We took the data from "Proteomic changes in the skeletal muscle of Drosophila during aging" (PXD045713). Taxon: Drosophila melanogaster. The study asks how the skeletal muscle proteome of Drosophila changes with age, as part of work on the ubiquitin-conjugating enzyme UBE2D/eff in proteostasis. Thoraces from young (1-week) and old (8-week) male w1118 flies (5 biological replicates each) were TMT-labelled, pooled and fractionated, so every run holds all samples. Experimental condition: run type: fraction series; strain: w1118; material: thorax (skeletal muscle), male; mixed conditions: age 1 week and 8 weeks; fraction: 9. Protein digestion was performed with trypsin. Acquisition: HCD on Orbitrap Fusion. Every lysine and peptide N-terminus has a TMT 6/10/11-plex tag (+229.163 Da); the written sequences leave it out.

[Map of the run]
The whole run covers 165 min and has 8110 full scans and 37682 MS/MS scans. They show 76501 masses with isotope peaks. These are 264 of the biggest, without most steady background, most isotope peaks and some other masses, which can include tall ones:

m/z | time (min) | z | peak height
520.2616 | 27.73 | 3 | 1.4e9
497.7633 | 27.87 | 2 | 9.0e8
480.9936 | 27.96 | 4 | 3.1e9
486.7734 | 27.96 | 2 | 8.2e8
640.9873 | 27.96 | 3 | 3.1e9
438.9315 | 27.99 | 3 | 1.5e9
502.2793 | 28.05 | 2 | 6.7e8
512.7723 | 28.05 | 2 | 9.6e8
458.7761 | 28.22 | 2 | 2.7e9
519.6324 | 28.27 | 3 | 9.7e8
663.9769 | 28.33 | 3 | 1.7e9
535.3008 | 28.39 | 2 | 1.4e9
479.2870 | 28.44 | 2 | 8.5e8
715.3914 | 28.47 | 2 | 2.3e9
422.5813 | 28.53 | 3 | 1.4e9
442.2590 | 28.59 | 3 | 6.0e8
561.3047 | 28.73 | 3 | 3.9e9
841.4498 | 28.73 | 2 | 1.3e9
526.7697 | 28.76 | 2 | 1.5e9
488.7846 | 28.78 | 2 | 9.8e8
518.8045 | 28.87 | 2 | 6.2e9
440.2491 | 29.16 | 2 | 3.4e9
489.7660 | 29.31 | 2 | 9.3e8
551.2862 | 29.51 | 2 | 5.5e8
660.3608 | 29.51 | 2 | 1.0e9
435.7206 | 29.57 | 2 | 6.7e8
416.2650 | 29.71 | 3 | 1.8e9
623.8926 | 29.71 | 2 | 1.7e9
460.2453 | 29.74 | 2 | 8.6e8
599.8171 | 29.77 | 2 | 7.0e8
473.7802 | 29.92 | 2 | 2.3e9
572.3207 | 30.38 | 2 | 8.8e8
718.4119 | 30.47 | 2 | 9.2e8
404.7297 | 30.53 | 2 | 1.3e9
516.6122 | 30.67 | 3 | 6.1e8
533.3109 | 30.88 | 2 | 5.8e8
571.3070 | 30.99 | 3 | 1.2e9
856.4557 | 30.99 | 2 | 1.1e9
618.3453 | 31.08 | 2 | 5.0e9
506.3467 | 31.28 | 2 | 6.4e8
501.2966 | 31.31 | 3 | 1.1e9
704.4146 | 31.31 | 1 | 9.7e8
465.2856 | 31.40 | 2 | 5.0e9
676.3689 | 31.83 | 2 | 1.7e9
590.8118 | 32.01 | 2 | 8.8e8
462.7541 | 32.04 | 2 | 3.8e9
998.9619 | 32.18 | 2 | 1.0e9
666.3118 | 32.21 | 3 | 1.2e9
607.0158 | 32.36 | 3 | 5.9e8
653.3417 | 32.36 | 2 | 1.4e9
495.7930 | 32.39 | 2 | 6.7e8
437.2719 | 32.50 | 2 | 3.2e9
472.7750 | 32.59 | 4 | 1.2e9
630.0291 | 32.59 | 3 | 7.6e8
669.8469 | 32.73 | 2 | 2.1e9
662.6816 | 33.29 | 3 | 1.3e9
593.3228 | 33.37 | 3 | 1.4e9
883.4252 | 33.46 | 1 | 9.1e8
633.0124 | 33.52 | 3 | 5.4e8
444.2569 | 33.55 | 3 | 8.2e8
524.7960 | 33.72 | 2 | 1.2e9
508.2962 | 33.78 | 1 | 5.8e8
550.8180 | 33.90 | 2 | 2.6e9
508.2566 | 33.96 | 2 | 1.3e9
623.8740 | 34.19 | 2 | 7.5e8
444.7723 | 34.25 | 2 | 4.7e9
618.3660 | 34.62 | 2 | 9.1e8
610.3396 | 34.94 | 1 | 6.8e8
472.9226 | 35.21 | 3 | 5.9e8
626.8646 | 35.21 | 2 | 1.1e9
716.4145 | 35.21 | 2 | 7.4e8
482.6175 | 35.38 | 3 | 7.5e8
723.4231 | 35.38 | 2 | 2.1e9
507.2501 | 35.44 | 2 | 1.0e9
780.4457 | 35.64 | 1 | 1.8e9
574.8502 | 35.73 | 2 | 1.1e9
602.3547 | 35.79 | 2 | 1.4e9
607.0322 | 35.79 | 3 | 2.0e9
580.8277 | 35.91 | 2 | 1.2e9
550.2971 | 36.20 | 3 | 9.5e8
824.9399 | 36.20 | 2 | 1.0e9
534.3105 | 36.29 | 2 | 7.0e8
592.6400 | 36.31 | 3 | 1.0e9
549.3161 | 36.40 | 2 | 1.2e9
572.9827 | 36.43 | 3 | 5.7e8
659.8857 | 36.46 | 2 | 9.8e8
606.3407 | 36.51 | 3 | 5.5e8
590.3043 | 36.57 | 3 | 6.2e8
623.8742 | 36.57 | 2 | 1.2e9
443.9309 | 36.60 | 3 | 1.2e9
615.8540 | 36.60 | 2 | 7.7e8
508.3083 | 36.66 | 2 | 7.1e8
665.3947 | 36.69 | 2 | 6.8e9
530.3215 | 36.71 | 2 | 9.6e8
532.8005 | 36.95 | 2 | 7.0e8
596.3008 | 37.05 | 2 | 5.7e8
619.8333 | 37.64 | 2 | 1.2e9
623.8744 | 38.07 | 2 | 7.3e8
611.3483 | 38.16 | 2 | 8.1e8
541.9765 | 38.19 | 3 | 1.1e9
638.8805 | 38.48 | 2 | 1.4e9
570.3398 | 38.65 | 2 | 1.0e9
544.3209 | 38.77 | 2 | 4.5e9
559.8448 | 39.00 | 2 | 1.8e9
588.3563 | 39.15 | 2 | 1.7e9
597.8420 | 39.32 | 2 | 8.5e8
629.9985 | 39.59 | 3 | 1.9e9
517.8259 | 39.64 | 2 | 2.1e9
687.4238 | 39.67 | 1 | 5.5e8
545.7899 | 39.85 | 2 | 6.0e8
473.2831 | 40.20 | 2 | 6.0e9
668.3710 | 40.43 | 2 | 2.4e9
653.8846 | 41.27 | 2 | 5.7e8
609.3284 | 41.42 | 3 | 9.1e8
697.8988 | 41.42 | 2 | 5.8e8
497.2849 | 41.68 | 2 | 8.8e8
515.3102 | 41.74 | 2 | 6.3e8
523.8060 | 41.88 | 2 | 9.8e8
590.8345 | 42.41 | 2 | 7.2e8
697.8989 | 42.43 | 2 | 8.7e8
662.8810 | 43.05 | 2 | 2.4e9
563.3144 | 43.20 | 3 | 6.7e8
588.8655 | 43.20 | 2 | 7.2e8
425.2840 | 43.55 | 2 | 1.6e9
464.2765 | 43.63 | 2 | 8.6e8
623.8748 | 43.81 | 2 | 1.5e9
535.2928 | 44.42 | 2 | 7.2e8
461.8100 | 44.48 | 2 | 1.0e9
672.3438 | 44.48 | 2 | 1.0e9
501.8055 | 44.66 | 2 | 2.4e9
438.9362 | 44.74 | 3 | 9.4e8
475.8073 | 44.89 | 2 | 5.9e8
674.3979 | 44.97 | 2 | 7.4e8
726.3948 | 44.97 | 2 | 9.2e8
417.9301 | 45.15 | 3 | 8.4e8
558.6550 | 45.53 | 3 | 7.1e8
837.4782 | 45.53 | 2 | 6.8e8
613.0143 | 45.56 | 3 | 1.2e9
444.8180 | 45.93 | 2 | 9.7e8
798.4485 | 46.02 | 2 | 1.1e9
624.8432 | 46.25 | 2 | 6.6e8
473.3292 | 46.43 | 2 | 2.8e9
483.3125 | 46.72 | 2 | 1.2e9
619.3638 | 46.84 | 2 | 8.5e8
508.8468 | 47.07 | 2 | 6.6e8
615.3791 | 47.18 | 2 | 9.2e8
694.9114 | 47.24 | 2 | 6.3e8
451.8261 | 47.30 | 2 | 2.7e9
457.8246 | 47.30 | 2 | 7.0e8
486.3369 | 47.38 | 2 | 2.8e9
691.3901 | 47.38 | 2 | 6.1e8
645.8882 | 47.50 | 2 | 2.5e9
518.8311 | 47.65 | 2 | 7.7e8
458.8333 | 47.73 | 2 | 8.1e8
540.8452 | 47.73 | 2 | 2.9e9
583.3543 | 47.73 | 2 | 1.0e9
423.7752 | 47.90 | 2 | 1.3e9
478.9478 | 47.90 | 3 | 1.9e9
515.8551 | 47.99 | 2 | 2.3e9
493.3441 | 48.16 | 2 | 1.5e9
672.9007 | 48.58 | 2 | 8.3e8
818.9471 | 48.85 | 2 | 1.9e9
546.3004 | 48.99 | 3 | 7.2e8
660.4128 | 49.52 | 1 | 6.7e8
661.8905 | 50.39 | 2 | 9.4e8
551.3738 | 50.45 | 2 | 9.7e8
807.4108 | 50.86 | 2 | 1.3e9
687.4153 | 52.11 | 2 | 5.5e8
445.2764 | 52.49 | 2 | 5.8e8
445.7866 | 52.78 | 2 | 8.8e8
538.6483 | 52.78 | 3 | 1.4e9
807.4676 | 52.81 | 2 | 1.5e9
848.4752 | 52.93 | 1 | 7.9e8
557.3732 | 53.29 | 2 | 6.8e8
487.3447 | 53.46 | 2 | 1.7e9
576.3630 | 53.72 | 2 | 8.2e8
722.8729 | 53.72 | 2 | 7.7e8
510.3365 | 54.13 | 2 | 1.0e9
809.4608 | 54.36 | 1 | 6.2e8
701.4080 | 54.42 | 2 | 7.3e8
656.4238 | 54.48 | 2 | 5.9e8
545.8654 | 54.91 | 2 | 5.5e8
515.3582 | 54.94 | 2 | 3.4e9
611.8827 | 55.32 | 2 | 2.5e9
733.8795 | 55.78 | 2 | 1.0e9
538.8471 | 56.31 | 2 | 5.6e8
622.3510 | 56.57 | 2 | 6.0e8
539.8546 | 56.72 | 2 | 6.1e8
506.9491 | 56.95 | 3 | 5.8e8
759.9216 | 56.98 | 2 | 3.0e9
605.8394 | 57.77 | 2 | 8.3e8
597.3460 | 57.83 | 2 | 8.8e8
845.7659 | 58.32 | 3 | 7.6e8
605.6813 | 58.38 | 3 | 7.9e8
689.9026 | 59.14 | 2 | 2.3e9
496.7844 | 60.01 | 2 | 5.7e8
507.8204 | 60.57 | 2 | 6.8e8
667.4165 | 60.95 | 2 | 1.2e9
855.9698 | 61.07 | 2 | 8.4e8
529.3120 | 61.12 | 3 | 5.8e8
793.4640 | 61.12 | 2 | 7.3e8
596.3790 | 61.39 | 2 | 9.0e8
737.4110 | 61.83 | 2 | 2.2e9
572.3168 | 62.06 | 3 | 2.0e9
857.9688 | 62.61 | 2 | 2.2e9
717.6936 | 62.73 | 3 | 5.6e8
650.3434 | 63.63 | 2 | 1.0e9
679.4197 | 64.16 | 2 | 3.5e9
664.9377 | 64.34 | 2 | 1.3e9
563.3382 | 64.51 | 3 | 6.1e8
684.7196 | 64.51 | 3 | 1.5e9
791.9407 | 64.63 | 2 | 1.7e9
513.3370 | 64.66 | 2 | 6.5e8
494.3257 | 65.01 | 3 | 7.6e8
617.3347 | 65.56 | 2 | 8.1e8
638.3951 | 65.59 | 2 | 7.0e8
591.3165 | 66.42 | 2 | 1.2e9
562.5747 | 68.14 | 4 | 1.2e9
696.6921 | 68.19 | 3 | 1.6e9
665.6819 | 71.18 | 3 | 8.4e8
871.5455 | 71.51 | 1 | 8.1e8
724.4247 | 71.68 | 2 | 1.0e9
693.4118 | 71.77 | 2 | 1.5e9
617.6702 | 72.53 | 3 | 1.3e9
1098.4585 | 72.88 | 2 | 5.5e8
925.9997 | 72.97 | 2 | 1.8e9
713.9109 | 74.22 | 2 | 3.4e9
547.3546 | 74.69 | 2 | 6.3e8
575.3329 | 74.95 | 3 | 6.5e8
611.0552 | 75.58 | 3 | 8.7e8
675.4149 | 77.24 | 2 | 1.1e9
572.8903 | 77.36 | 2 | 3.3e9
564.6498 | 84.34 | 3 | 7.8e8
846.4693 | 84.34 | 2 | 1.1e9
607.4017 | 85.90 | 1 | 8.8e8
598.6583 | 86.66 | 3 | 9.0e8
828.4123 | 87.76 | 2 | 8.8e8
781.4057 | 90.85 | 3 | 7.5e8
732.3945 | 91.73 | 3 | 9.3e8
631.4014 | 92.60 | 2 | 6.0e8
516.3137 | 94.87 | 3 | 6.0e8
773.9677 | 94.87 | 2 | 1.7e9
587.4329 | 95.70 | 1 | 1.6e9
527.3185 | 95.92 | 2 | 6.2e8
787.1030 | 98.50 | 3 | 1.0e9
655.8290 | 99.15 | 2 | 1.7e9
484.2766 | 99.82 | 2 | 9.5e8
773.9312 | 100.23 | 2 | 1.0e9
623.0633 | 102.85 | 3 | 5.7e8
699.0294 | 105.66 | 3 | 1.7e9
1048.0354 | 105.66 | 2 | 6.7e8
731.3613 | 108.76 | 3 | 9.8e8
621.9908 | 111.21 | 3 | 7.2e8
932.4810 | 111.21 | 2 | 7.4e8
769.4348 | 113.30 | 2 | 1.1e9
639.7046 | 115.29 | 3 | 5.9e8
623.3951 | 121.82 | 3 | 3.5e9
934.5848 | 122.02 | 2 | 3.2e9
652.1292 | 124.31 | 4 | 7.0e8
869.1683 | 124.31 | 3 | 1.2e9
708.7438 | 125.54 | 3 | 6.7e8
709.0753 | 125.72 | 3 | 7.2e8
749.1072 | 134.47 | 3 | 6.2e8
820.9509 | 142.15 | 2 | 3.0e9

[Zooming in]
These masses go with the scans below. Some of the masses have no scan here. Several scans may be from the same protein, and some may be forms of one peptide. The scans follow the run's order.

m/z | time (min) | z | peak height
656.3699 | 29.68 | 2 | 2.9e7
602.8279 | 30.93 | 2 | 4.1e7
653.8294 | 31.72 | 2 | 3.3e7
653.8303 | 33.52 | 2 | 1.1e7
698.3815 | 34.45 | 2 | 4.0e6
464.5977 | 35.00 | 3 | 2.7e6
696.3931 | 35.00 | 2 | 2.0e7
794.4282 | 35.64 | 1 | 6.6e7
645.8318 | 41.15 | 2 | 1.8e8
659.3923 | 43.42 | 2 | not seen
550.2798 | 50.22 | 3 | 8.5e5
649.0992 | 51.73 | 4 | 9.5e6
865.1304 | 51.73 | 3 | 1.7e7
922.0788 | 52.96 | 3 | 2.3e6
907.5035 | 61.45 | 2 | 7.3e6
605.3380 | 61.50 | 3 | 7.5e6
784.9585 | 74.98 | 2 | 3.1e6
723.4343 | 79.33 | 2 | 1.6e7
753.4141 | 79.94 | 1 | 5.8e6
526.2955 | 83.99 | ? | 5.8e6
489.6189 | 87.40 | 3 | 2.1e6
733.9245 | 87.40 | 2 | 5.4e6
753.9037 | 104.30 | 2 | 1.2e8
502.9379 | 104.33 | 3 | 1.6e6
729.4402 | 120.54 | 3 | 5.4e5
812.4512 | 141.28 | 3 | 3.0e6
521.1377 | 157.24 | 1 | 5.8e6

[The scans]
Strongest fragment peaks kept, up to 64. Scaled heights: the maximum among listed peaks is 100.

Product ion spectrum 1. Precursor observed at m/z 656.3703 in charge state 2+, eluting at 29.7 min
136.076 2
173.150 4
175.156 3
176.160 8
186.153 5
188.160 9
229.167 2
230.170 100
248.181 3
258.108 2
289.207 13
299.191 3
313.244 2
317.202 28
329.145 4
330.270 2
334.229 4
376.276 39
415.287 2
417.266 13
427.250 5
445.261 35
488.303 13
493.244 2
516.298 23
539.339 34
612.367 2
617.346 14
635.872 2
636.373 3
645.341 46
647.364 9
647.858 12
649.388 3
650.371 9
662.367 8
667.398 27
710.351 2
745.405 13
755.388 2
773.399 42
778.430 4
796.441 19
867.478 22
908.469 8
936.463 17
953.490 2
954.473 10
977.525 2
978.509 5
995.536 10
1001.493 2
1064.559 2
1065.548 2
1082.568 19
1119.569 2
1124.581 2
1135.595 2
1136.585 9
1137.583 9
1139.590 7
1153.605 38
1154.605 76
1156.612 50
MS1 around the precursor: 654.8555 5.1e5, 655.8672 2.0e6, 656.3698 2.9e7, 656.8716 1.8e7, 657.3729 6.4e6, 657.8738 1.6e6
What each peak is:
376.28 y(1) +K
539.34 y(2) +Y
667.40 y(3) +Q
796.44 y(4) +E
867.48 y(5) +A
995.54 y(6) +Q
317.20 b(1) +S
445.26 b(2) +Q
516.30 b(3) +A
645.34 b(4) +E
773.40 b(5) +Q
936.46 b(6) +Y
649.39 y(3)-H2O
650.37 y(3)-NH3
778.43 y(4)-H2O
977.53 y(6)-H2O
978.51 y(6)-NH3
427.25 b(2)-H2O
755.39 b(5)-H2O
289.21 a(1)
417.27 a(2)
488.30 a(3)
617.35 a(4)
745.41 a(5)
908.47 a(6)
647.36 prec-H2O²⁺
647.86 prec-NH3²⁺
258.11 internal EQ
329.15 internal QAE
136.08 imm(Y)
230.17 cleaved tag
Putative peptide: SQAEQYK (almost certain, 99%)
Protein: Transferrin 2 (Tsf2, Q9VTZ5)

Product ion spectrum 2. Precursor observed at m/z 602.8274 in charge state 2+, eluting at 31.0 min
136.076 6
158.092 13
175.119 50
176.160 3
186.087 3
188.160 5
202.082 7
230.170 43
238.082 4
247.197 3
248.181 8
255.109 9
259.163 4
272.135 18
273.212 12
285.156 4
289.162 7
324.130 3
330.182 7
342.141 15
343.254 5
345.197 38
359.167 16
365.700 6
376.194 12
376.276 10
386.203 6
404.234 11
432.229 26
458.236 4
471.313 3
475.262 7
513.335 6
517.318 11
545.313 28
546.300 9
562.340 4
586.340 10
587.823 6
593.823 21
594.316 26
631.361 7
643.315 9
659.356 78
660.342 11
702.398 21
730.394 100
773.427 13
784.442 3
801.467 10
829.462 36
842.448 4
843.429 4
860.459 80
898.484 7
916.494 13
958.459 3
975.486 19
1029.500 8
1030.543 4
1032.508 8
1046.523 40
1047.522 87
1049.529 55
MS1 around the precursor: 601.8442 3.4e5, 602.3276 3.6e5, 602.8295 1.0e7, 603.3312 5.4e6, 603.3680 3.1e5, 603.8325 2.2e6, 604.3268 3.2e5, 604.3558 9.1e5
What each peak is:
175.12 y(1) +R
289.16 y(2) +N
376.19 y(3) +S
475.26 y(4) +V
546.30 y(5) +A
660.34 y(6) +N
773.43 y(7) +L
860.46 y(8) +S
345.20 b(1) +D
432.23 b(2) +S
545.31 b(3) +L
659.36 b(4) +N
730.39 b(5) +A
829.46 b(6) +V
916.49 b(7) +S
1030.54 b(8) +N
158.09 y(1)-NH3
272.14 y(2)-NH3
359.17 y(3)-NH3
458.24 y(4)-NH3
643.32 y(6)-NH3
842.45 y(8)-H2O
843.43 y(8)-NH3
898.48 b(7)-H2O
404.23 a(2)
517.32 a(3)
631.36 a(4)
702.40 a(5)
801.47 a(6)
593.82 prec-H2O²⁺
594.32 prec-NH3²⁺
186.09 internal NA
202.08 internal SN
285.16 internal NAV
386.20 internal SLNA
230.17 cleaved tag
Putative peptide: DSLNAVSNR (almost certain, 99%)
Protein: GH28815p (CG18238, Q6NL44)

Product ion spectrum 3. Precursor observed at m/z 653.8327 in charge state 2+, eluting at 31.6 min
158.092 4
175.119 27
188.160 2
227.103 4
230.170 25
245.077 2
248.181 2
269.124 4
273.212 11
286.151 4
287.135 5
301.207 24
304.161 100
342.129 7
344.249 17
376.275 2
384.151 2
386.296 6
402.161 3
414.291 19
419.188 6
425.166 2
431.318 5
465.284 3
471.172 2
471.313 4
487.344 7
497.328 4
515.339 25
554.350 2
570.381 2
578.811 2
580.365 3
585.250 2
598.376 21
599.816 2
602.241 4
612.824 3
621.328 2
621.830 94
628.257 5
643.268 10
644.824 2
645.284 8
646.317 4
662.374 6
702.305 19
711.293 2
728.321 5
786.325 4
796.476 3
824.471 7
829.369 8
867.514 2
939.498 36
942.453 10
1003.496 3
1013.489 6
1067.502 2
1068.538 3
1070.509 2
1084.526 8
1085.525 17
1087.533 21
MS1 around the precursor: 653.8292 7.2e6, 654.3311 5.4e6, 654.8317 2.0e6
What each peak is:
175.12 y(1) +R
304.16 y(2) +E
419.19 y(3) +D
645.28 y(5) +PE
301.21 b(1) +A
414.29 b(2) +L
515.34 b(3) +T
662.37 b(4) +M(+15.99)
1003.50 b(7) +PED
158.09 y(1)-NH3
286.15 y(2)-H2O
287.14 y(2)-NH3
402.16 y(3)-NH3
628.26 y(5)-NH3
728.32 y(6)-CH4SO
829.37 y(7)-CH4SO
942.45 y(8)-CH4SO
497.33 b(3)-H2O
598.38 b(4)-CH4SO
824.47 b(6)-CH4SO
939.50 b(7)-CH4SO
1068.54 b(8)-CH4SO
273.21 a(1)
386.30 a(2)
487.34 a(3)
621.83 prec-CH4SO²⁺
644.82 prec-H2O²⁺
227.10 internal PE
245.08 internal ED
342.13 internal PED
471.17 internal PEDE
230.17 cleaved tag
Putative peptide: ALTM(+15.99)PEDER (highly likely, 90%)
Protein: BcDNA.GH08860 (Tps1, Q9Y119)

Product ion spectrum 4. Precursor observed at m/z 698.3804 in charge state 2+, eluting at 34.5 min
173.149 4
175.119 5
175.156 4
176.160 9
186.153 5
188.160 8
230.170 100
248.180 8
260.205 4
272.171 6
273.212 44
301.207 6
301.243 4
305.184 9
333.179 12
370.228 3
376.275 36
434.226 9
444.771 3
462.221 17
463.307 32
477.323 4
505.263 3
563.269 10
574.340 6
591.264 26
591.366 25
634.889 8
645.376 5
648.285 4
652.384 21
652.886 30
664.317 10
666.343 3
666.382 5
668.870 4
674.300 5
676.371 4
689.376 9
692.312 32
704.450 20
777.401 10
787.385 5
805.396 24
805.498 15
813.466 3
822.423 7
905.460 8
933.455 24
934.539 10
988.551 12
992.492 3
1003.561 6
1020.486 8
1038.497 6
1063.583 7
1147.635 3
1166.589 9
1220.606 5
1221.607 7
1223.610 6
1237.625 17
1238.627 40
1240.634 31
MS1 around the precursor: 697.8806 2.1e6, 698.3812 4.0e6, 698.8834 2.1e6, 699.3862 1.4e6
What each peak is:
376.28 y(1) +K
463.31 y(2) +S
591.37 y(3) +Q
704.45 y(4) +L
563.27 b(3) +M(+15.99)AD
692.31 b(4) +E
805.40 b(5) +L
933.46 b(6) +Q
1020.49 b(7) +S
574.34 y(3)-NH3
674.30 b(4)-H2O
787.39 b(5)-H2O
664.32 a(4)
777.40 a(5)
905.46 a(6)
992.49 a(7)
666.38 prec-CH4SO²⁺
689.38 prec-H2O²⁺
230.17 cleaved tag
Putative peptide: M(+15.99)ADELQSK (more likely than not, 70%)
Protein: LP17541p (Dmel\CG3108, Q9W475), if the peptide is right

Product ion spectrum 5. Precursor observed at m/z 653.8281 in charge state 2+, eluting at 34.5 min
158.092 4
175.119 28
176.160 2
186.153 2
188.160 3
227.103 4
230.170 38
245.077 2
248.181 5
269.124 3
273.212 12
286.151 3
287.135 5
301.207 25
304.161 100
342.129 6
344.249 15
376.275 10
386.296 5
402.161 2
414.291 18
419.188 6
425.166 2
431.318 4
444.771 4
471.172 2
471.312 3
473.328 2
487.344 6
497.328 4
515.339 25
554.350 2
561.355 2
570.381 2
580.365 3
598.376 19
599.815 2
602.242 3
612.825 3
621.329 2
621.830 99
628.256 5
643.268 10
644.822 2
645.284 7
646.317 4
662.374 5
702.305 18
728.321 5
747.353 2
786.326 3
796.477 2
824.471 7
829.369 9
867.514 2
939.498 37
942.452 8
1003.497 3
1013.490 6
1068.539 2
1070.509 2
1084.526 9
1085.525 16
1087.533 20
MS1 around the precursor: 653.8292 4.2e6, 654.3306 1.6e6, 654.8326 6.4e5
Same precursor as scan 3, but 3 min later. The peaks in common include scan 3's b(2), b(3), b(4), b(7), y(1), y(2), y(3) and y(5).
What each peak is:
175.12 y(1) +R
304.16 y(2) +E
419.19 y(3) +D
645.28 y(5) +PE
301.21 b(1) +A
414.29 b(2) +L
515.34 b(3) +T
662.37 b(4) +M(+15.99)
1003.50 b(7) +PED
158.09 y(1)-NH3
286.15 y(2)-H2O
287.14 y(2)-NH3
402.16 y(3)-NH3
628.26 y(5)-NH3
728.32 y(6)-CH4SO
829.37 y(7)-CH4SO
942.45 y(8)-CH4SO
497.33 b(3)-H2O
598.38 b(4)-CH4SO
824.47 b(6)-CH4SO
939.50 b(7)-CH4SO
1068.54 b(8)-CH4SO
273.21 a(1)
386.30 a(2)
487.34 a(3)
621.83 prec-CH4SO²⁺
644.82 prec-H2O²⁺
342.13 internal PED
471.17 internal PEDE
230.17 cleaved tag
Putative peptide: ALTM(+15.99)PEDER (almost certain, 99%)
Protein: BcDNA.GH08860 (Tps1, Q9Y119)

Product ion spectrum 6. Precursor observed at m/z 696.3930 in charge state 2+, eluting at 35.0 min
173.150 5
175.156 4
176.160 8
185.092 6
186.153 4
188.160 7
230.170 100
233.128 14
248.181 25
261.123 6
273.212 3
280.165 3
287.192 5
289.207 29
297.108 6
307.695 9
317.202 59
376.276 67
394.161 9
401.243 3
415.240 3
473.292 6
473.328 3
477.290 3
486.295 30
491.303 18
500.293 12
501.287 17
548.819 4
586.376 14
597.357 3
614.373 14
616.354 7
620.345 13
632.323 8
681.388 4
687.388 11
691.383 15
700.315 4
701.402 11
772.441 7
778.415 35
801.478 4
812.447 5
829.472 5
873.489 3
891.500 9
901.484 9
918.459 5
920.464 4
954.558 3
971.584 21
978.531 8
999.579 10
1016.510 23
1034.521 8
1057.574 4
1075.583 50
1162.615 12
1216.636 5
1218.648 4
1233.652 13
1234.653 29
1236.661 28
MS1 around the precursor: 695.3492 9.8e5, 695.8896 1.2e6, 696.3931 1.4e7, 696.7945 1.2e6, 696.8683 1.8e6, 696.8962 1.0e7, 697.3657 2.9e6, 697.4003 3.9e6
What each peak is:
376.28 y(1) +K
491.30 y(2) +D
620.35 y(3) +E
691.38 y(4) +A
778.42 y(5) +S
891.50 y(6) +I
978.53 y(7) +S
1075.58 y(8) +P
317.20 b(1) +S
501.29 b(3) +PS
614.37 b(4) +I
701.40 b(5) +S
772.44 b(6) +A
901.48 b(7) +E
1016.51 b(8) +D
873.49 y(6)-H2O
1057.57 y(8)-H2O
289.21 a(1)
473.29 a(3)
586.38 a(4)
687.39 prec-H2O²⁺
185.09 internal PS
230.17 cleaved tag
Putative peptide: SPSISAEDK (almost certain, 99%)
Protein: Adenine phosphoribosyltransferase (Aprt, P12426)

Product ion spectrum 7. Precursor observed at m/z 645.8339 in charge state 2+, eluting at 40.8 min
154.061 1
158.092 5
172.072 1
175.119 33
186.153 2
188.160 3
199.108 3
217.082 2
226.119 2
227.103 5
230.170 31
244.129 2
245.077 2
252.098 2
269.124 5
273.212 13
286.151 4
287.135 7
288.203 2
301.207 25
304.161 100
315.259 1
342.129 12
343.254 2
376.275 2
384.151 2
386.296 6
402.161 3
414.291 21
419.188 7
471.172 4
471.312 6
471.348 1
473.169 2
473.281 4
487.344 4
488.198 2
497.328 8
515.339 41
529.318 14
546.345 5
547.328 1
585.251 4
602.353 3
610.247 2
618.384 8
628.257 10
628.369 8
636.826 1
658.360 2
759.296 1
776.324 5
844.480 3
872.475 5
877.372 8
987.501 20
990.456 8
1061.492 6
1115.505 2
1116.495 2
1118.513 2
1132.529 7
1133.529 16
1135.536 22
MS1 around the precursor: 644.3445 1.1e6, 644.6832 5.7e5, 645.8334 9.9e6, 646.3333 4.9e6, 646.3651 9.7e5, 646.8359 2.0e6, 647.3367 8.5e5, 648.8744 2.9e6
Relative to scan 5, the neutral mass is about 15.99 Da lighter. Recurring here: that scan's b(1), b(2), b(3), y(1), y(2) and y(3). Moved by the same mass: scan 5's b(7) to 987.50.
What each peak is:
175.12 y(1) +R
304.16 y(2) +E
419.19 y(3) +D
776.32 y(6) +MPE
877.37 y(7) +T
990.46 y(8) +L
301.21 b(1) +A
414.29 b(2) +L
515.34 b(3) +T
872.48 b(6) +MPE
987.50 b(7) +D
158.09 y(1)-NH3
286.15 y(2)-H2O
287.14 y(2)-NH3
402.16 y(3)-NH3
628.26 y(5)-NH3
759.30 y(6)-NH3
497.33 b(3)-H2O
628.37 b(4)-H2O
273.21 a(1)
386.30 a(2)
487.34 a(3)
844.48 a(6)
636.83 prec-H2O²⁺
199.11 internal PE-CO
217.08 internal ED-CO
227.10 internal PE
245.08 internal ED
342.13 internal PED
471.17 internal PEDE
473.17 internal MPED
230.17 cleaved tag
Putative peptide: ALTMPEDER (almost certain, 99%)
Protein: BcDNA.GH08860 (Tps1, Q9Y119)

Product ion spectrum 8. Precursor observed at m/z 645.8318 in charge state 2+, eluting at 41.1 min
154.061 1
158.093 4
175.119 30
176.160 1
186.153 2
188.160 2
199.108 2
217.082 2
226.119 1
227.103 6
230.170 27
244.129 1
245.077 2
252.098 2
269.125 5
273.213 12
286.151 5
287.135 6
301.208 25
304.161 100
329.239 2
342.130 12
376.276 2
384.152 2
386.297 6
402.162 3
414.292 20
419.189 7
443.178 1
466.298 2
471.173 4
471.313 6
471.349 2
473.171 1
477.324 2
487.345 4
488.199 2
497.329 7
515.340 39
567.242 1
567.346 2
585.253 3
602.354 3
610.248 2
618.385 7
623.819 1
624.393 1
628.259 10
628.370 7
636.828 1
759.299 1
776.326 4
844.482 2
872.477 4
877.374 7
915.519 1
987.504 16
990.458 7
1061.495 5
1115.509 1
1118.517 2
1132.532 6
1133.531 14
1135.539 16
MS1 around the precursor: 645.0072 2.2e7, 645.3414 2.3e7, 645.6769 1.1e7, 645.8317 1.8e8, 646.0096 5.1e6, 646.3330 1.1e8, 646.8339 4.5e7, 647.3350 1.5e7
Same precursor as scan 7 and at about the same time. Recurring here: scan 7's b(6), b(7), y(1), y(2), y(3), y(6), y(7) and y(8).
What each peak is:
175.12 y(1) +R
304.16 y(2) +E
419.19 y(3) +D
776.33 y(6) +MPE
877.37 y(7) +T
990.46 y(8) +L
301.21 b(1) +A
414.29 b(2) +L
515.34 b(3) +T
872.48 b(6) +MPE
987.50 b(7) +D
158.09 y(1)-NH3
286.15 y(2)-H2O
287.14 y(2)-NH3
402.16 y(3)-NH3
628.26 y(5)-NH3
759.30 y(6)-NH3
497.33 b(3)-H2O
628.37 b(4)-H2O
273.21 a(1)
386.30 a(2)
487.35 a(3)
844.48 a(6)
636.83 prec-H2O²⁺
199.11 internal PE-CO
217.08 internal ED-CO
227.10 internal PE
245.08 internal ED
342.13 internal PED
471.17 internal PEDE
473.17 internal MPED
230.17 cleaved tag
Putative peptide: ALTMPEDER (almost certain, 99%)
Protein: BcDNA.GH08860 (Tps1, Q9Y119)

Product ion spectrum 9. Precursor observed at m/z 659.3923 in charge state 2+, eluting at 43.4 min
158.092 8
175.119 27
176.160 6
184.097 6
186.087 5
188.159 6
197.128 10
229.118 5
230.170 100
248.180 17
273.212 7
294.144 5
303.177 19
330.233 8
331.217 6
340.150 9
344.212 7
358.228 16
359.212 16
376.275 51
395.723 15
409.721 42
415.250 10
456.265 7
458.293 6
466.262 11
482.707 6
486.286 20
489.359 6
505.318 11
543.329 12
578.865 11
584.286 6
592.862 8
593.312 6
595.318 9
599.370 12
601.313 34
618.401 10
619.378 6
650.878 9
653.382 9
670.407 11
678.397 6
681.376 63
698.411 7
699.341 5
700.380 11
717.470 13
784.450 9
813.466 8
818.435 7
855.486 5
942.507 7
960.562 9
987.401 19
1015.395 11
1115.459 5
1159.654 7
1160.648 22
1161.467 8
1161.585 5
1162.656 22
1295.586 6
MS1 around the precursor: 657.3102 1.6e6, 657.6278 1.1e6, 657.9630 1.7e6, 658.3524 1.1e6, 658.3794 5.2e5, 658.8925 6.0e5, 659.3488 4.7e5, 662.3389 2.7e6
What each peak is:
376.28 y(1) +K
505.32 y(2) +E
618.40 y(3) +L
717.47 y(4) +V
960.56 y(7) +GAD
358.23 b(1) +Q
415.25 b(2) +G
486.29 b(3) +A
601.31 b(4) +D
700.38 b(5) +V
813.47 b(6) +L
942.51 b(7) +E
584.29 b(4)-NH3
330.23 a(1)
458.29 a(3)
650.88 prec-NH3²⁺
230.17 cleaved tag
Putative peptide: QGADVLEK (almost certain, 99%)
Protein: Muscle-specific protein 300 kDa (Msp300, M9MRD1)

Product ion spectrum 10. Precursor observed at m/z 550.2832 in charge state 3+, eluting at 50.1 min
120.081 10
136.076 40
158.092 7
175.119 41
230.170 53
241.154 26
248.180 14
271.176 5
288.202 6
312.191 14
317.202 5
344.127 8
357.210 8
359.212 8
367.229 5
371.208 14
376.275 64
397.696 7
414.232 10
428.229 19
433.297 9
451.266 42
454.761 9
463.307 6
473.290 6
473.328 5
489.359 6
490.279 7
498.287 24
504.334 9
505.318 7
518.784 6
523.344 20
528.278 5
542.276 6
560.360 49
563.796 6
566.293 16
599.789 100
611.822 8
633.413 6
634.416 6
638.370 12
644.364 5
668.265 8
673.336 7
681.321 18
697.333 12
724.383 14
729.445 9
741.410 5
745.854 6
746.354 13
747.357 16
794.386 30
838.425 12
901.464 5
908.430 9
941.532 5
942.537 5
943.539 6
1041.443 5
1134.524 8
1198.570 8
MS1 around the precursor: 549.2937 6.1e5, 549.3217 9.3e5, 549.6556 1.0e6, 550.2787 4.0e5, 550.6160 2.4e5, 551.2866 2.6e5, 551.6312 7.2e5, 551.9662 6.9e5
What each peak is:
175.12 y(1) +R
288.20 y(2) +I
451.27 y(3) +Y
566.29 y(4) +D
697.33 y(5) +M
794.39 y(6) +P
397.70 y(6)²⁺
908.43 y(7) +N
1134.52 y(9) +PE
359.21 b(1) +E
741.41 b(4) +RPE
371.21 b(4)²⁺
428.23 b(5)²⁺ +N
542.28 b(7)²⁺ +PM
1198.57 b(8) +D
599.79 b(8)²⁺
681.32 b(9)²⁺ +Y
158.09 y(1)-NH3
271.18 y(2)-NH3
498.29 b(2)-NH3
724.38 b(4)-NH3
838.43 b(5)-NH3
344.13 internal PMD
136.08 imm(Y)
230.17 cleaved tag
Putative peptide: ERPENPMDYIR (almost certain, 99%)
Protein: c-Myc-binding protein homolog (CG17202, Q9VG76)

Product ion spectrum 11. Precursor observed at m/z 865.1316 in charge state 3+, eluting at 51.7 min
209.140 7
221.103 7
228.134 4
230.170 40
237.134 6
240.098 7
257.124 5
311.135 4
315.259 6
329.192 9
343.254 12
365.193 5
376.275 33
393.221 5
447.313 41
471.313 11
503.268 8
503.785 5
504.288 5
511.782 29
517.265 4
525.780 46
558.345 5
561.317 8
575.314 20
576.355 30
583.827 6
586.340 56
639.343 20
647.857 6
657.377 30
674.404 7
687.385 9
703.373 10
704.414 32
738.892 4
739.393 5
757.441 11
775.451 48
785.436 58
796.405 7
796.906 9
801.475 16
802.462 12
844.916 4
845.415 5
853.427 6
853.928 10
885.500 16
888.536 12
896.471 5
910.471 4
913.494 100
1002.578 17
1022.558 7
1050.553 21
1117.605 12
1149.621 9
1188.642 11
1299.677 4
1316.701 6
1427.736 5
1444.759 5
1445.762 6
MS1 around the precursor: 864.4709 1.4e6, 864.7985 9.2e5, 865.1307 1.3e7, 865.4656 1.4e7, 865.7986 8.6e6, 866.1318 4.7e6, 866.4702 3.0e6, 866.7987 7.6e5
What each peak is:
376.28 y(1) +K
447.31 y(2) +A
576.36 y(3) +E
704.41 y(4) +Q
775.45 y(5) +A
888.54 y(6) +L
1002.58 y(7) +N
1117.61 y(8) +D
1188.64 y(9) +A
1316.70 y(10) +Q
1444.76 y(11) +Q
343.25 b(1) +L
471.31 b(2) +Q
586.34 b(3) +D
657.38 b(4) +A
785.44 b(5) +Q
913.49 b(6) +Q
1050.55 b(7) +H
525.78 b(7)²⁺
1149.62 b(8) +V
575.31 b(8)²⁺
639.34 b(9)²⁺ +Q
703.37 b(10)²⁺ +Q
738.89 b(11)²⁺ +A
796.41 b(12)²⁺ +D
853.43 b(13)²⁺ +N
687.39 y(4)-NH3
757.44 y(5)-H2O
1299.68 y(10)-NH3
1427.74 y(11)-NH3
896.47 b(6)-NH3
517.27 b(7)-NH3²⁺
844.92 b(13)-NH3²⁺
315.26 a(1)
558.35 a(3)
885.50 a(6)
1022.56 a(7)
209.14 internal HV-CO
228.13 internal VQ
237.13 internal HV
257.12 internal QQ
365.19 internal QHV
230.17 cleaved tag
739.39 b(11)²⁺ M+1
796.91 b(12)²⁺ M+1
845.42 b(13)-NH3²⁺ M+1
853.93 b(13)²⁺ M+1
1445.76 y(11) M+1
Putative peptide: LQDAQQHVQQADNLAQEAK (almost certain, 99%)
Protein: Muscle-specific protein 300 kDa (Msp300, M9MRD1)

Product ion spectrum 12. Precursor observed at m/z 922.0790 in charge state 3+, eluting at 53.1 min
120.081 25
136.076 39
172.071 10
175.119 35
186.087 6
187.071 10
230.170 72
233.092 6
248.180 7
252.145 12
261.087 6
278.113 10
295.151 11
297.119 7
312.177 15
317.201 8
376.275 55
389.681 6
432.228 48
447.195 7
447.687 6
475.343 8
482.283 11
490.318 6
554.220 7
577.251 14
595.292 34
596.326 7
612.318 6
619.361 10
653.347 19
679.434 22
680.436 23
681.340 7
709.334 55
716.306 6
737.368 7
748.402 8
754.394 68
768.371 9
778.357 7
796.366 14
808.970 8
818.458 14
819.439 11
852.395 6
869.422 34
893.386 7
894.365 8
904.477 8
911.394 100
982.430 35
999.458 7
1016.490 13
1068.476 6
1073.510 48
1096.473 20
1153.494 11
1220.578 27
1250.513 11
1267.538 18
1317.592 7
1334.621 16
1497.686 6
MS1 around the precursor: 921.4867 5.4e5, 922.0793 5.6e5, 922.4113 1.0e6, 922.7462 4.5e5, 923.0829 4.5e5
What each peak is:
175.12 y(1) +R
312.18 y(2) +H
482.28 y(4) +GI
596.33 y(5) +N
653.35 y(6) +G
754.39 y(7) +T
869.42 y(8) +D
1016.49 y(9) +F
1073.51 y(10) +G
1220.58 y(11) +F
1334.62 y(12) +N
1497.69 y(13) +Y
317.20 b(1) +S
432.23 b(2) +D
595.29 b(3) +Y
709.33 b(4) +N
796.37 b(5) +S
911.39 b(6) +D
982.43 b(7) +A
1096.47 b(8) +N
1153.49 b(9) +G
1267.54 b(10) +N
295.15 y(2)-NH3
737.37 y(7)-NH3
852.40 y(8)-NH3
999.46 y(9)-NH3
1317.59 y(12)-NH3
778.36 b(5)-H2O
893.39 b(6)-H2O
894.37 b(6)-NH3
1250.51 b(10)-NH3
681.34 a(4)
768.37 a(5)
1068.48 a(8)
172.07 internal NG
186.09 internal AN
187.07 internal DA
278.11 internal YN
120.08 imm(F)
136.08 imm(Y)
230.17 cleaved tag
Putative peptide: SDYNSDANGNYNFGFDTGNGIHR (almost certain, 99%)
Protein: CG2555-PA (CG2555, C0MLW1)

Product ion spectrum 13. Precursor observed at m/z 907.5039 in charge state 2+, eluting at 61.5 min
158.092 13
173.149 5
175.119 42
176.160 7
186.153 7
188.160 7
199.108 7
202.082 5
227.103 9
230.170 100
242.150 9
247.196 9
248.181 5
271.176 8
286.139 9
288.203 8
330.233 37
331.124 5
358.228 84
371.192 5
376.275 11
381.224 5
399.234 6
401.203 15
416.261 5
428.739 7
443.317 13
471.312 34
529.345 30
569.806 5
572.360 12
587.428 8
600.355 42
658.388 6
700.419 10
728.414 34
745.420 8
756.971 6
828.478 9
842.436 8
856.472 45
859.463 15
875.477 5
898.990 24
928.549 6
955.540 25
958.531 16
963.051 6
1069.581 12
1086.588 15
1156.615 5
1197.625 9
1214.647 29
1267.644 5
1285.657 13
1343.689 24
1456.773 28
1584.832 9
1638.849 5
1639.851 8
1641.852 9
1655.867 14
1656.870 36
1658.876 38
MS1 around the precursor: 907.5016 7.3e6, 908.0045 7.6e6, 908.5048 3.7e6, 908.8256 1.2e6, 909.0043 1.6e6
What each peak is:
175.12 y(1) +R
288.20 y(2) +L
416.26 y(3) +Q
529.35 y(4) +L
658.39 y(5) +E
745.42 y(6) +S
859.46 y(7) +N
958.53 y(8) +V
1086.59 y(9) +Q
1214.65 y(10) +Q
1343.69 y(11) +E
1456.77 y(12) +L
358.23 b(1) +Q
471.31 b(2) +L
600.36 b(3) +E
728.41 b(4) +Q
856.47 b(5) +Q
955.54 b(6) +V
1069.58 b(7) +N
1156.62 b(8) +S
1285.66 b(9) +E
158.09 y(1)-NH3
271.18 y(2)-NH3
399.23 y(3)-NH3
842.44 y(7)-NH3
1197.63 y(10)-NH3
1267.64 b(9)-H2O
330.23 a(1)
443.32 a(2)
572.36 a(3)
700.42 a(4)
828.48 a(5)
898.99 prec-NH3²⁺
202.08 internal NS
242.15 internal LQ
331.12 internal NSE
371.19 internal LEQ
230.17 cleaved tag
Putative peptide: QLEQQVNSELQLR (almost certain, 99%)
Protein: Muscle-specific protein 300 kDa (Msp300, M9MRD1)

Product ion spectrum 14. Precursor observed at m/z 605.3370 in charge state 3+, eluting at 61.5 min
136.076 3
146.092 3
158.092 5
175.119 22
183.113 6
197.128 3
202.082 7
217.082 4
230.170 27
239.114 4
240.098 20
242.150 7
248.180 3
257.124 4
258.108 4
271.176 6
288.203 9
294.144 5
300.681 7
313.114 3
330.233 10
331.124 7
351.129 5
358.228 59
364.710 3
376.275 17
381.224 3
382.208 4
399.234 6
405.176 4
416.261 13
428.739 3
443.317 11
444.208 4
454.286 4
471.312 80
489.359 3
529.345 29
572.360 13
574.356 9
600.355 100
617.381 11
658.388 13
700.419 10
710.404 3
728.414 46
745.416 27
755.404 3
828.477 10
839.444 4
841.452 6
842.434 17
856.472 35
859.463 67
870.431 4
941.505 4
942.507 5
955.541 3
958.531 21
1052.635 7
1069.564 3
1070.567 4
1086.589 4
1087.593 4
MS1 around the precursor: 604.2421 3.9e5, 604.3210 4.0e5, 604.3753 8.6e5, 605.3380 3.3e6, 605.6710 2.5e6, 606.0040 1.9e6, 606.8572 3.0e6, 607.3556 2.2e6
Same neutral mass as scan 13, at another charge and at about the same time. The peaks in common include that scan's y(2), y(3), y(4), y(5), y(6), y(7), y(8) and y(9).
What each peak is:
175.12 y(1) +R
288.20 y(2) +L
416.26 y(3) +Q
529.35 y(4) +L
658.39 y(5) +E
745.42 y(6) +S
859.46 y(7) +N
958.53 y(8) +V
1086.59 y(9) +Q
358.23 b(1) +Q
471.31 b(2) +L
600.36 b(3) +E
728.41 b(4) +Q
856.47 b(5) +Q
955.54 b(6) +V
158.09 y(1)-NH3
271.18 y(2)-NH3
399.23 y(3)-NH3
841.45 y(7)-H2O
842.43 y(7)-NH3
941.51 y(8)-NH3
454.29 b(2)-NH3
710.40 b(4)-H2O
839.44 b(5)-NH3
330.23 a(1)
443.32 a(2)
572.36 a(3)
700.42 a(4)
828.48 a(5)
202.08 internal NS
217.08 internal SE
240.10 internal EQ-H2O
242.15 internal LQ
257.12 internal QQ
258.11 internal EQ
313.11 internal NSE-H2O
331.12 internal NSE
444.21 internal NSEL
230.17 cleaved tag
942.51 y(8)-NH3 M+1
1087.59 y(9) M+1
Putative peptide: QLEQQVNSELQLR (almost certain, 99%)
Protein: Muscle-specific protein 300 kDa (Msp300, M9MRD1)

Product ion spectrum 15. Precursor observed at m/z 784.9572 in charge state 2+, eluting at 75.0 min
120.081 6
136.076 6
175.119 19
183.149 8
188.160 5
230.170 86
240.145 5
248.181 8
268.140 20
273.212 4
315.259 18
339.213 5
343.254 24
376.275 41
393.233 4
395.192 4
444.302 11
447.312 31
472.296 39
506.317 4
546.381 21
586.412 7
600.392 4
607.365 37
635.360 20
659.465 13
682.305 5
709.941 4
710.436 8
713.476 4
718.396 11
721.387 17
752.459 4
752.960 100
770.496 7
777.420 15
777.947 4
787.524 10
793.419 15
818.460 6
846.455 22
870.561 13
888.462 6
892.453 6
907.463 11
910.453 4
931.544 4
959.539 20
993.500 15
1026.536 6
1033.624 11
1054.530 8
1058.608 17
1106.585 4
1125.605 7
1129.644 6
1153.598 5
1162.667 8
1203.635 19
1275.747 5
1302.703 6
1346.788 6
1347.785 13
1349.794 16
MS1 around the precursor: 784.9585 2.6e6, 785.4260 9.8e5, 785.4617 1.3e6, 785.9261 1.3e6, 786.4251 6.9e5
What each peak is:
376.28 y(1) +K
447.31 y(2) +A
546.38 y(3) +V
659.47 y(4) +L
787.52 y(5) +Q
343.25 b(1) +L
472.30 b(2) +E
635.36 b(3) +Y
910.45 b(5) +M(+15.99)Q
770.50 y(5)-NH3
870.56 y(6)-CH4SO
1033.62 y(7)-CH4SO
1162.67 y(8)-CH4SO
718.40 b(4)-CH4SO
846.46 b(5)-CH4SO
959.54 b(6)-CH4SO
1058.61 b(7)-CH4SO
1129.64 b(8)-CH4SO
315.26 a(1)
444.30 a(2)
607.37 a(3)
752.96 prec-CH4SO²⁺
136.08 imm(Y)
230.17 cleaved tag
Putative peptide: LEYM(+15.99)QLVAK (almost certain, 99%)
Protein: Muscle-specific protein 300 kDa (Msp300, M9MRD1)

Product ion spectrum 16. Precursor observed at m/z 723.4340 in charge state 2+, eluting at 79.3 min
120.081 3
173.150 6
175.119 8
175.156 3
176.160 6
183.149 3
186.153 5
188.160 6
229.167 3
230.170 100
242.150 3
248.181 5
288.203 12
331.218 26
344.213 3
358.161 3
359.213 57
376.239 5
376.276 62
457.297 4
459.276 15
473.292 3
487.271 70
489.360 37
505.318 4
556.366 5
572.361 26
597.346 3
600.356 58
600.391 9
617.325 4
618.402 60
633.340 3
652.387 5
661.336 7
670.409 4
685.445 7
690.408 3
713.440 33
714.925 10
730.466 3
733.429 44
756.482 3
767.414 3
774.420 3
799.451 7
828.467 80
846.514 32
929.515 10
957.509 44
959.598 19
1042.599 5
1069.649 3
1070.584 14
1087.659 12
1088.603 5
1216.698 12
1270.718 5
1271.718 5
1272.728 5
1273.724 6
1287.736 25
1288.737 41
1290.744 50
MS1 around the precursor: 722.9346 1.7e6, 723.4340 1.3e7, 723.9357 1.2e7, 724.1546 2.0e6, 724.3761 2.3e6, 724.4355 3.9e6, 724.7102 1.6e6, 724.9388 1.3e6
What each peak is:
376.28 y(1) +K
489.36 y(2) +L
618.40 y(3) +E
733.43 y(4) +D
846.51 y(5) +I
959.60 y(6) +L
1087.66 y(7) +Q
359.21 b(1) +E
487.27 b(2) +Q
600.36 b(3) +L
713.44 b(4) +I
828.47 b(5) +D
957.51 b(6) +E
1070.58 b(7) +L
600.39 y(3)-H2O
1069.65 y(7)-H2O
331.22 a(1)
459.28 a(2)
572.36 a(3)
685.45 a(4)
929.52 a(6)
1042.60 a(7)
714.93 prec-NH3²⁺
242.15 internal QL
358.16 internal IDE
230.17 cleaved tag
Putative peptide: EQLIDELK (almost certain, 99%)
Protein: Muscle-specific protein 300 kDa (Msp300, M9MRD1)
Likely co-fragmented peptide: NIVNEVNTM(+15.99)EEFEK, charge 3, m/z 724.04; its peaks: b(2) 457.30, y(2) 505.32, b(3) 556.37, y(3) 652.39, b(4) 670.41, b(5) 799.45

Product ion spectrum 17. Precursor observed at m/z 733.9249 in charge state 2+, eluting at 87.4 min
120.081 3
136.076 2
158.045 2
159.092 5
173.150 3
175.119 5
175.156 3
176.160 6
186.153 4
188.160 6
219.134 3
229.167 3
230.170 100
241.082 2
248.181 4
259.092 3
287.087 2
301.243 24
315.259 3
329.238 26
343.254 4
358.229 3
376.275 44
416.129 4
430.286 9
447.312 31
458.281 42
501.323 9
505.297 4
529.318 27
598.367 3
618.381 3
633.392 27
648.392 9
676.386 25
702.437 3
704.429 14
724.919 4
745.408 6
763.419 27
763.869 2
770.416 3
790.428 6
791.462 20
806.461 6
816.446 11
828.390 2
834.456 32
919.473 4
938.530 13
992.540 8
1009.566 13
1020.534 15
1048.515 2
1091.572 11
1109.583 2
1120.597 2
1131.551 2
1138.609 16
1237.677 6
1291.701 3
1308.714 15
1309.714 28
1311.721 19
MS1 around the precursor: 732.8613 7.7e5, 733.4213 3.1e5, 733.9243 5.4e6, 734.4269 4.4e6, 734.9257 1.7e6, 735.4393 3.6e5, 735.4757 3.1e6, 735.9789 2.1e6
What each peak is:
376.28 y(1) +K
447.31 y(2) +A
633.39 y(3) +W
704.43 y(4) +A
791.46 y(5) +S
938.53 y(6) +F
1009.57 y(7) +A
1138.61 y(8) +E
329.24 b(1) +V
458.28 b(2) +E
529.32 b(3) +A
676.39 b(4) +F
763.42 b(5) +S
834.46 b(6) +A
1020.53 b(7) +W
1091.57 b(8) +A
992.54 y(7)-NH3
1120.60 y(8)-H2O
745.41 b(5)-H2O
816.45 b(6)-H2O
301.24 a(1)
430.29 a(2)
501.32 a(3)
648.39 a(4)
806.46 a(6)
724.92 prec-H2O²⁺
120.08 imm(F)
159.09 imm(W)
230.17 cleaved tag
Putative peptide: VEAFSAWAK (almost certain, 99%)
Protein: Actin-histidine N-methyltransferase (Setd3, Q9W3U1)

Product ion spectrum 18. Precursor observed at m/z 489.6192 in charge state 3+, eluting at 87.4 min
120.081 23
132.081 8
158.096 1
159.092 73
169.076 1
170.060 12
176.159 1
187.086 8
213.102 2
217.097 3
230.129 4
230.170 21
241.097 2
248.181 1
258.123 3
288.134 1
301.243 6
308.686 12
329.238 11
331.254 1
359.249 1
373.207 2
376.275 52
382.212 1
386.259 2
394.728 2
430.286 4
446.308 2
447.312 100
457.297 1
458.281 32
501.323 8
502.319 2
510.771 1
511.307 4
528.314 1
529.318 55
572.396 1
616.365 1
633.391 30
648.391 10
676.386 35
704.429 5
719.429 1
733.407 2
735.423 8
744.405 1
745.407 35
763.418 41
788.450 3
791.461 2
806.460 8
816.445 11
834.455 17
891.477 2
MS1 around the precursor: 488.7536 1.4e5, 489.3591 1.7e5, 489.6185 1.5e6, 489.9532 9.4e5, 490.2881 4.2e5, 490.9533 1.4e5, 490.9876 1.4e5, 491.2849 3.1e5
The same neutral mass as scan 17, in a different charge state and at about the same time. The peaks in common include that scan's b(4), b(5), b(6), y(1), y(2), y(3), y(4) and y(5).
What each peak is:
376.28 y(1) +K
447.31 y(2) +A
633.39 y(3) +W
704.43 y(4) +A
791.46 y(5) +S
329.24 b(1) +V
458.28 b(2) +E
529.32 b(3) +A
676.39 b(4) +F
763.42 b(5) +S
834.46 b(6) +A
359.25 y(1)-NH3
616.37 y(3)-NH3
308.69 y(3)-NH3²⁺
511.31 b(3)-H2O
745.41 b(5)-H2O
816.45 b(6)-H2O
301.24 a(1)
430.29 a(2)
501.32 a(3)
648.39 a(4)
735.42 a(5)
806.46 a(6)
230.13 internal AW-CO
258.12 internal AW
120.08 imm(F)
159.09 imm(W)
230.17 cleaved tag
Putative peptide: VEAFSAWAK (almost certain, 99%)
Protein: Actin-histidine N-methyltransferase (Setd3, Q9W3U1)

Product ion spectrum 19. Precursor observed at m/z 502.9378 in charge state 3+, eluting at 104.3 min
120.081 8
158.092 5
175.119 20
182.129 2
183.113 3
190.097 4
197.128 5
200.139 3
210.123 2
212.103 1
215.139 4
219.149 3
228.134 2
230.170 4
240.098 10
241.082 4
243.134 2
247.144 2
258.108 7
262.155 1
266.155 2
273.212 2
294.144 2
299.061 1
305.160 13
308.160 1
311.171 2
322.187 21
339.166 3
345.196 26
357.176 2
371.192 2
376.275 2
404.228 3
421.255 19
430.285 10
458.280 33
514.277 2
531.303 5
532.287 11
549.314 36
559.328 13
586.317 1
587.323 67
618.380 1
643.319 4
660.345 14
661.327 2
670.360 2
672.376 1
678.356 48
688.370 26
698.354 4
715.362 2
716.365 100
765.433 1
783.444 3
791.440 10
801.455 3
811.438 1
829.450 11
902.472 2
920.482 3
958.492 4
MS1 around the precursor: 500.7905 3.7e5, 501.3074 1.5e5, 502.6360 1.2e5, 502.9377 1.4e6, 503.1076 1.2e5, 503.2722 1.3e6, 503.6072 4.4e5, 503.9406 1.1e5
What each peak is:
175.12 y(1) +R
322.19 y(2) +F
421.26 y(3) +V
549.31 y(4) +Q
678.36 y(5) +E
791.44 y(6) +I
920.48 y(7) +E
345.20 b(1) +D
458.28 b(2) +L
587.32 b(3) +E
716.37 b(4) +E
829.45 b(5) +I
958.49 b(6) +E
158.09 y(1)-NH3
305.16 y(2)-NH3
404.23 y(3)-NH3
531.30 y(4)-H2O
532.29 y(4)-NH3
660.35 y(5)-H2O
661.33 y(5)-NH3
902.47 y(7)-H2O
698.35 b(4)-H2O
811.44 b(5)-H2O
430.29 a(2)
559.33 a(3)
688.37 a(4)
801.46 a(5)
200.14 internal QV-CO
215.14 internal LE-CO
219.15 internal VF-CO
228.13 internal QV
240.10 internal EQ-H2O
243.13 internal LE
247.14 internal VF
258.11 internal EQ
339.17 internal EQV-H2O
357.18 internal EQV
371.19 internal IEQ
120.08 imm(F)
230.17 cleaved tag
Putative peptide: DLEEIEQVFR (almost certain, 99%)
Protein: Muscle-specific protein 300 kDa (Msp300, M9MRD1)

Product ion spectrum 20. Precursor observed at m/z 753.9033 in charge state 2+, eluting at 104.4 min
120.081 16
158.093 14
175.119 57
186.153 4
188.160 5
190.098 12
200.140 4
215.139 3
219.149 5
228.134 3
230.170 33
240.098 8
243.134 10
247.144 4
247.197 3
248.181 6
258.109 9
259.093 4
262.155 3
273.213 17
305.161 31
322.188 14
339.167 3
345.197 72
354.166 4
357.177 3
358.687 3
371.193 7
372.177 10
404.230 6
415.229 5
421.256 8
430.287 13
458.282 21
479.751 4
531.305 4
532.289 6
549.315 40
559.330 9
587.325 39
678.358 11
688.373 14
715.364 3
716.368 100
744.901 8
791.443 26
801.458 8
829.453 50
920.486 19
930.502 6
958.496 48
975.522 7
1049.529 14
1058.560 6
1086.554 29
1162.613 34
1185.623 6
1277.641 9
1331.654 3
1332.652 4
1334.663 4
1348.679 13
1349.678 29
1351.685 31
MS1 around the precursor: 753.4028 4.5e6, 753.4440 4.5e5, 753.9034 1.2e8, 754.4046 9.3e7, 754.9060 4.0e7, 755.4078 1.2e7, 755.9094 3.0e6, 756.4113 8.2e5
The same neutral mass as scan 19, at another charge and at about the same time. The peaks in common include that scan's b(6), y(1), y(2), y(3), y(4), y(5), y(6) and y(7).
What each peak is:
175.12 y(1) +R
322.19 y(2) +F
421.26 y(3) +V
549.32 y(4) +Q
678.36 y(5) +E
791.44 y(6) +I
920.49 y(7) +E
1049.53 y(8) +E
1162.61 y(9) +L
345.20 b(1) +D
458.28 b(2) +L
587.33 b(3) +E
716.37 b(4) +E
829.45 b(5) +I
958.50 b(6) +E
1086.55 b(7) +Q
1185.62 b(8) +V
158.09 y(1)-NH3
305.16 y(2)-NH3
404.23 y(3)-NH3
531.31 y(4)-H2O
532.29 y(4)-NH3
430.29 a(2)
559.33 a(3)
688.37 a(4)
801.46 a(5)
930.50 a(6)
1058.56 a(7)
744.90 prec-H2O²⁺
200.14 internal QV-CO
215.14 internal LE-CO
219.15 internal VF-CO
228.13 internal QV
240.10 internal EQ-H2O
243.13 internal LE
247.14 internal VF
258.11 internal EQ
259.09 internal EE
339.17 internal EQV-H2O
354.17 internal LEE-H2O
357.18 internal EQV
371.19 internal IEQ
372.18 internal LEE
120.08 imm(F)
230.17 cleaved tag
Putative peptide: DLEEIEQVFR (almost certain, 99%)
Protein: Muscle-specific protein 300 kDa (Msp300, M9MRD1)

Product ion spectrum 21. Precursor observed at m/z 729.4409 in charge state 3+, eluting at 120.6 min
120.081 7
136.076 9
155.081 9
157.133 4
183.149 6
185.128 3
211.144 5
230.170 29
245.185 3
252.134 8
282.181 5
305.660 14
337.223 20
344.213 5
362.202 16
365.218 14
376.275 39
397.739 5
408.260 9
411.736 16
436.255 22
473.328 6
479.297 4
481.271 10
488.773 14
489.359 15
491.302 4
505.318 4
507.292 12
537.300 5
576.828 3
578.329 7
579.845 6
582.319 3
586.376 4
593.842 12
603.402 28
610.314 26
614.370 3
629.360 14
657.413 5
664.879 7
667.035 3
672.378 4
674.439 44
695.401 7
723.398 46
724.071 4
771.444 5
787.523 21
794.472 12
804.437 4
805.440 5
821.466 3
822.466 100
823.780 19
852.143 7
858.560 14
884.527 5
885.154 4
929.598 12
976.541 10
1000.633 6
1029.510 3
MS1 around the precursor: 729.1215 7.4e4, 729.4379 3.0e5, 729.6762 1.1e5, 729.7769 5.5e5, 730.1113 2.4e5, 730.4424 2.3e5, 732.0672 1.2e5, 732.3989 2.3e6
What each peak is:
376.28 y(1) +K
489.36 y(2) +L
245.19 y(2)²⁺
603.40 y(3) +N
674.44 y(4) +A
787.52 y(5) +I
858.56 y(6) +A
929.60 y(7) +A
1000.63 y(8) +A
344.21 b(1) +N
481.27 b(2) +H
610.31 b(3) +E
305.66 b(3)²⁺
723.40 b(4) +L
362.20 b(4)²⁺
822.47 b(5) +V
411.74 b(5)²⁺
976.54 b(7) +PG
488.77 b(7)²⁺
537.30 b(8)²⁺ +P
593.84 b(9)²⁺ +L
629.36 b(10)²⁺ +A
664.88 b(11)²⁺ +A
586.38 y(3)-NH3
657.41 y(4)-NH3
805.44 b(5)-NH3
582.32 a(3)
695.40 a(4)
794.47 a(5)
155.08 internal PG
157.13 internal LA-CO
183.15 internal PL-CO
185.13 internal LA
211.14 internal PL
252.13 internal PGP
282.18 internal PLA
365.22 internal PGPL
436.26 internal PGPLA
507.29 internal PGPLAA
230.17 cleaved tag
Putative peptide: NHELVPGPLAAAIANLK (almost certain, 99%)
Protein: Serine/threonine-protein kinase RIO2 (CG11859-RA, C4XVF4)

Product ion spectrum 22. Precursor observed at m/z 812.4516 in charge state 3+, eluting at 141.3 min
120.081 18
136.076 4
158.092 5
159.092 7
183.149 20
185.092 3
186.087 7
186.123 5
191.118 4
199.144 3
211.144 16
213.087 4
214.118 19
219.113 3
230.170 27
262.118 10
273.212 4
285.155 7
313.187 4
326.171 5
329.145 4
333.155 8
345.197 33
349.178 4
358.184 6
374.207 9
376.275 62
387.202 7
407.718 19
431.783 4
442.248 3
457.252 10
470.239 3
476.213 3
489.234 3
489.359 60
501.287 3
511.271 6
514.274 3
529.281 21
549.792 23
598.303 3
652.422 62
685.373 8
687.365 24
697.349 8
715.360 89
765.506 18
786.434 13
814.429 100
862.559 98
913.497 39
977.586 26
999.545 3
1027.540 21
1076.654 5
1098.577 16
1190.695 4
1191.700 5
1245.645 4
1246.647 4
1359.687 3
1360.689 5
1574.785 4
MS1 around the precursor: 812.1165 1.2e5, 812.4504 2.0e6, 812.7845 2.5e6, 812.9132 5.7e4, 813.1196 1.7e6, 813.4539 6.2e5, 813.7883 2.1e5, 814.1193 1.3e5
What each peak is:
376.28 y(1) +K
489.36 y(2) +L
652.42 y(3) +Y
765.51 y(4) +L
862.56 y(5) +P
431.78 y(5)²⁺
977.59 y(6) +D
1076.65 y(7) +V
1190.70 y(8) +N
345.20 b(1) +D
442.25 b(2) +P
529.28 b(3) +S
715.36 b(4) +W
814.43 b(5) +V
913.50 b(6) +V
1027.54 b(7) +N
1098.58 b(8) +A
1245.65 b(9) +F
1359.69 b(10) +N
511.27 b(3)-H2O
697.35 b(4)-H2O
501.29 a(3)
687.37 a(4)
786.43 a(5)
999.55 a(7)
158.09 internal NA-CO
183.15 internal PL-CO
185.09 internal PS
186.09 internal NA
186.12 internal VN-CO
191.12 internal AF-CO
199.14 internal VV
211.14 internal PL
213.09 internal DP
214.12 internal VN
219.11 internal AF
262.12 internal FN
285.16 internal VNA
313.19 internal VVN
326.17 internal DPL
329.15 internal NVD
333.16 internal NAF
374.21 internal PLY
470.24 internal PSWV
476.21 internal FNVD
489.23 internal DPLY
120.08 imm(F)
136.08 imm(Y)
159.09 imm(W)
230.17 cleaved tag
1191.70 y(8) M+1
1246.65 b(9) M+1
1360.69 b(10) M+1
Putative peptide: DPSWVVNAFNVDPLYLK (almost certain, 99%)
Protein: Aromatic-L-amino-acid decarboxylase (Ddc, P05031)

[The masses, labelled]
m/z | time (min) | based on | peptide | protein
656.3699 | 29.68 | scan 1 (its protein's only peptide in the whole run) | SQAEQYK | Tsf2 (rests on one peptide)
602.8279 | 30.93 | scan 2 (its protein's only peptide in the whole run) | DSLNAVSNR | GH28815p (Q6NL44) (rests on one peptide)
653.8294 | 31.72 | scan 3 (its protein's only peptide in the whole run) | ALTM(+15.99)PEDER | Tps1 (rests on one peptide)
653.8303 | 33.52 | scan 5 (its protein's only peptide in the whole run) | ALTM(+15.99)PEDER | Tps1 (rests on one peptide)
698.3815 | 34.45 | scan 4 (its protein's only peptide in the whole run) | M(+15.99)ADELQSK (uncertain) | LP17541p (Q9W475), if the peptide is right (rests on one peptide)
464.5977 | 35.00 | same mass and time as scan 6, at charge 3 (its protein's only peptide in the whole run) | SPSISAEDK | Aprt (rests on one peptide)
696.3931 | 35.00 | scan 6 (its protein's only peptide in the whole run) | SPSISAEDK | Aprt (rests on one peptide)
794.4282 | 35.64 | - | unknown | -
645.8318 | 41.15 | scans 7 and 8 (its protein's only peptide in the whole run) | ALTMPEDER | Tps1 (rests on one peptide)
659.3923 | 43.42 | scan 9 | QGADVLEK | Msp300
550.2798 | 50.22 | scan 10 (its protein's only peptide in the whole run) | ERPENPMDYIR | CG17202 (rests on one peptide)
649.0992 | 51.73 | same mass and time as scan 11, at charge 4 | LQDAQQHVQQADNLAQEAK | Msp300
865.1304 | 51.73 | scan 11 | LQDAQQHVQQADNLAQEAK | Msp300
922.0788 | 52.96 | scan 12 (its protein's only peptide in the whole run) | SDYNSDANGNYNFGFDTGNGIHR | CG2555-PA (C0MLW1) (rests on one peptide)
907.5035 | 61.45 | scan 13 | QLEQQVNSELQLR | Msp300
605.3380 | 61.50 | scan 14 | QLEQQVNSELQLR | Msp300
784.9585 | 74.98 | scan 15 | LEYM(+15.99)QLVAK | Msp300
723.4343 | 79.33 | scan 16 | EQLIDELK | Msp300
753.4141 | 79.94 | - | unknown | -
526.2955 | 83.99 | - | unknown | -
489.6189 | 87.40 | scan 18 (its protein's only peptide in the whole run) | VEAFSAWAK | Setd3 (rests on one peptide)
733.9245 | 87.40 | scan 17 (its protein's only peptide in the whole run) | VEAFSAWAK | Setd3 (rests on one peptide)
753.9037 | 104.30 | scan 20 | DLEEIEQVFR | Msp300
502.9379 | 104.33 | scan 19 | DLEEIEQVFR | Msp300
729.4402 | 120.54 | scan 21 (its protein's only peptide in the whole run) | NHELVPGPLAAAIANLK | Serine/threonine-protein kinase RIO2 (C4XVF4) (rests on one peptide)
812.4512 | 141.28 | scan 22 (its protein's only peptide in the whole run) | DPSWVVNAFNVDPLYLK | Ddc (rests on one peptide)
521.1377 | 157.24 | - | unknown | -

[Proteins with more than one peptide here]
- Scans 9, 11, 13, 14, 15, 16, 19 and 20: 6 peptides of Muscle-specific protein 300 kDa (Msp300, M9MRD1). These scans cover residues 7559-7567, 7880-7889, 10687-10694, 10821-10828, 11437-11449 and 11786-11804 of its 12345 residues.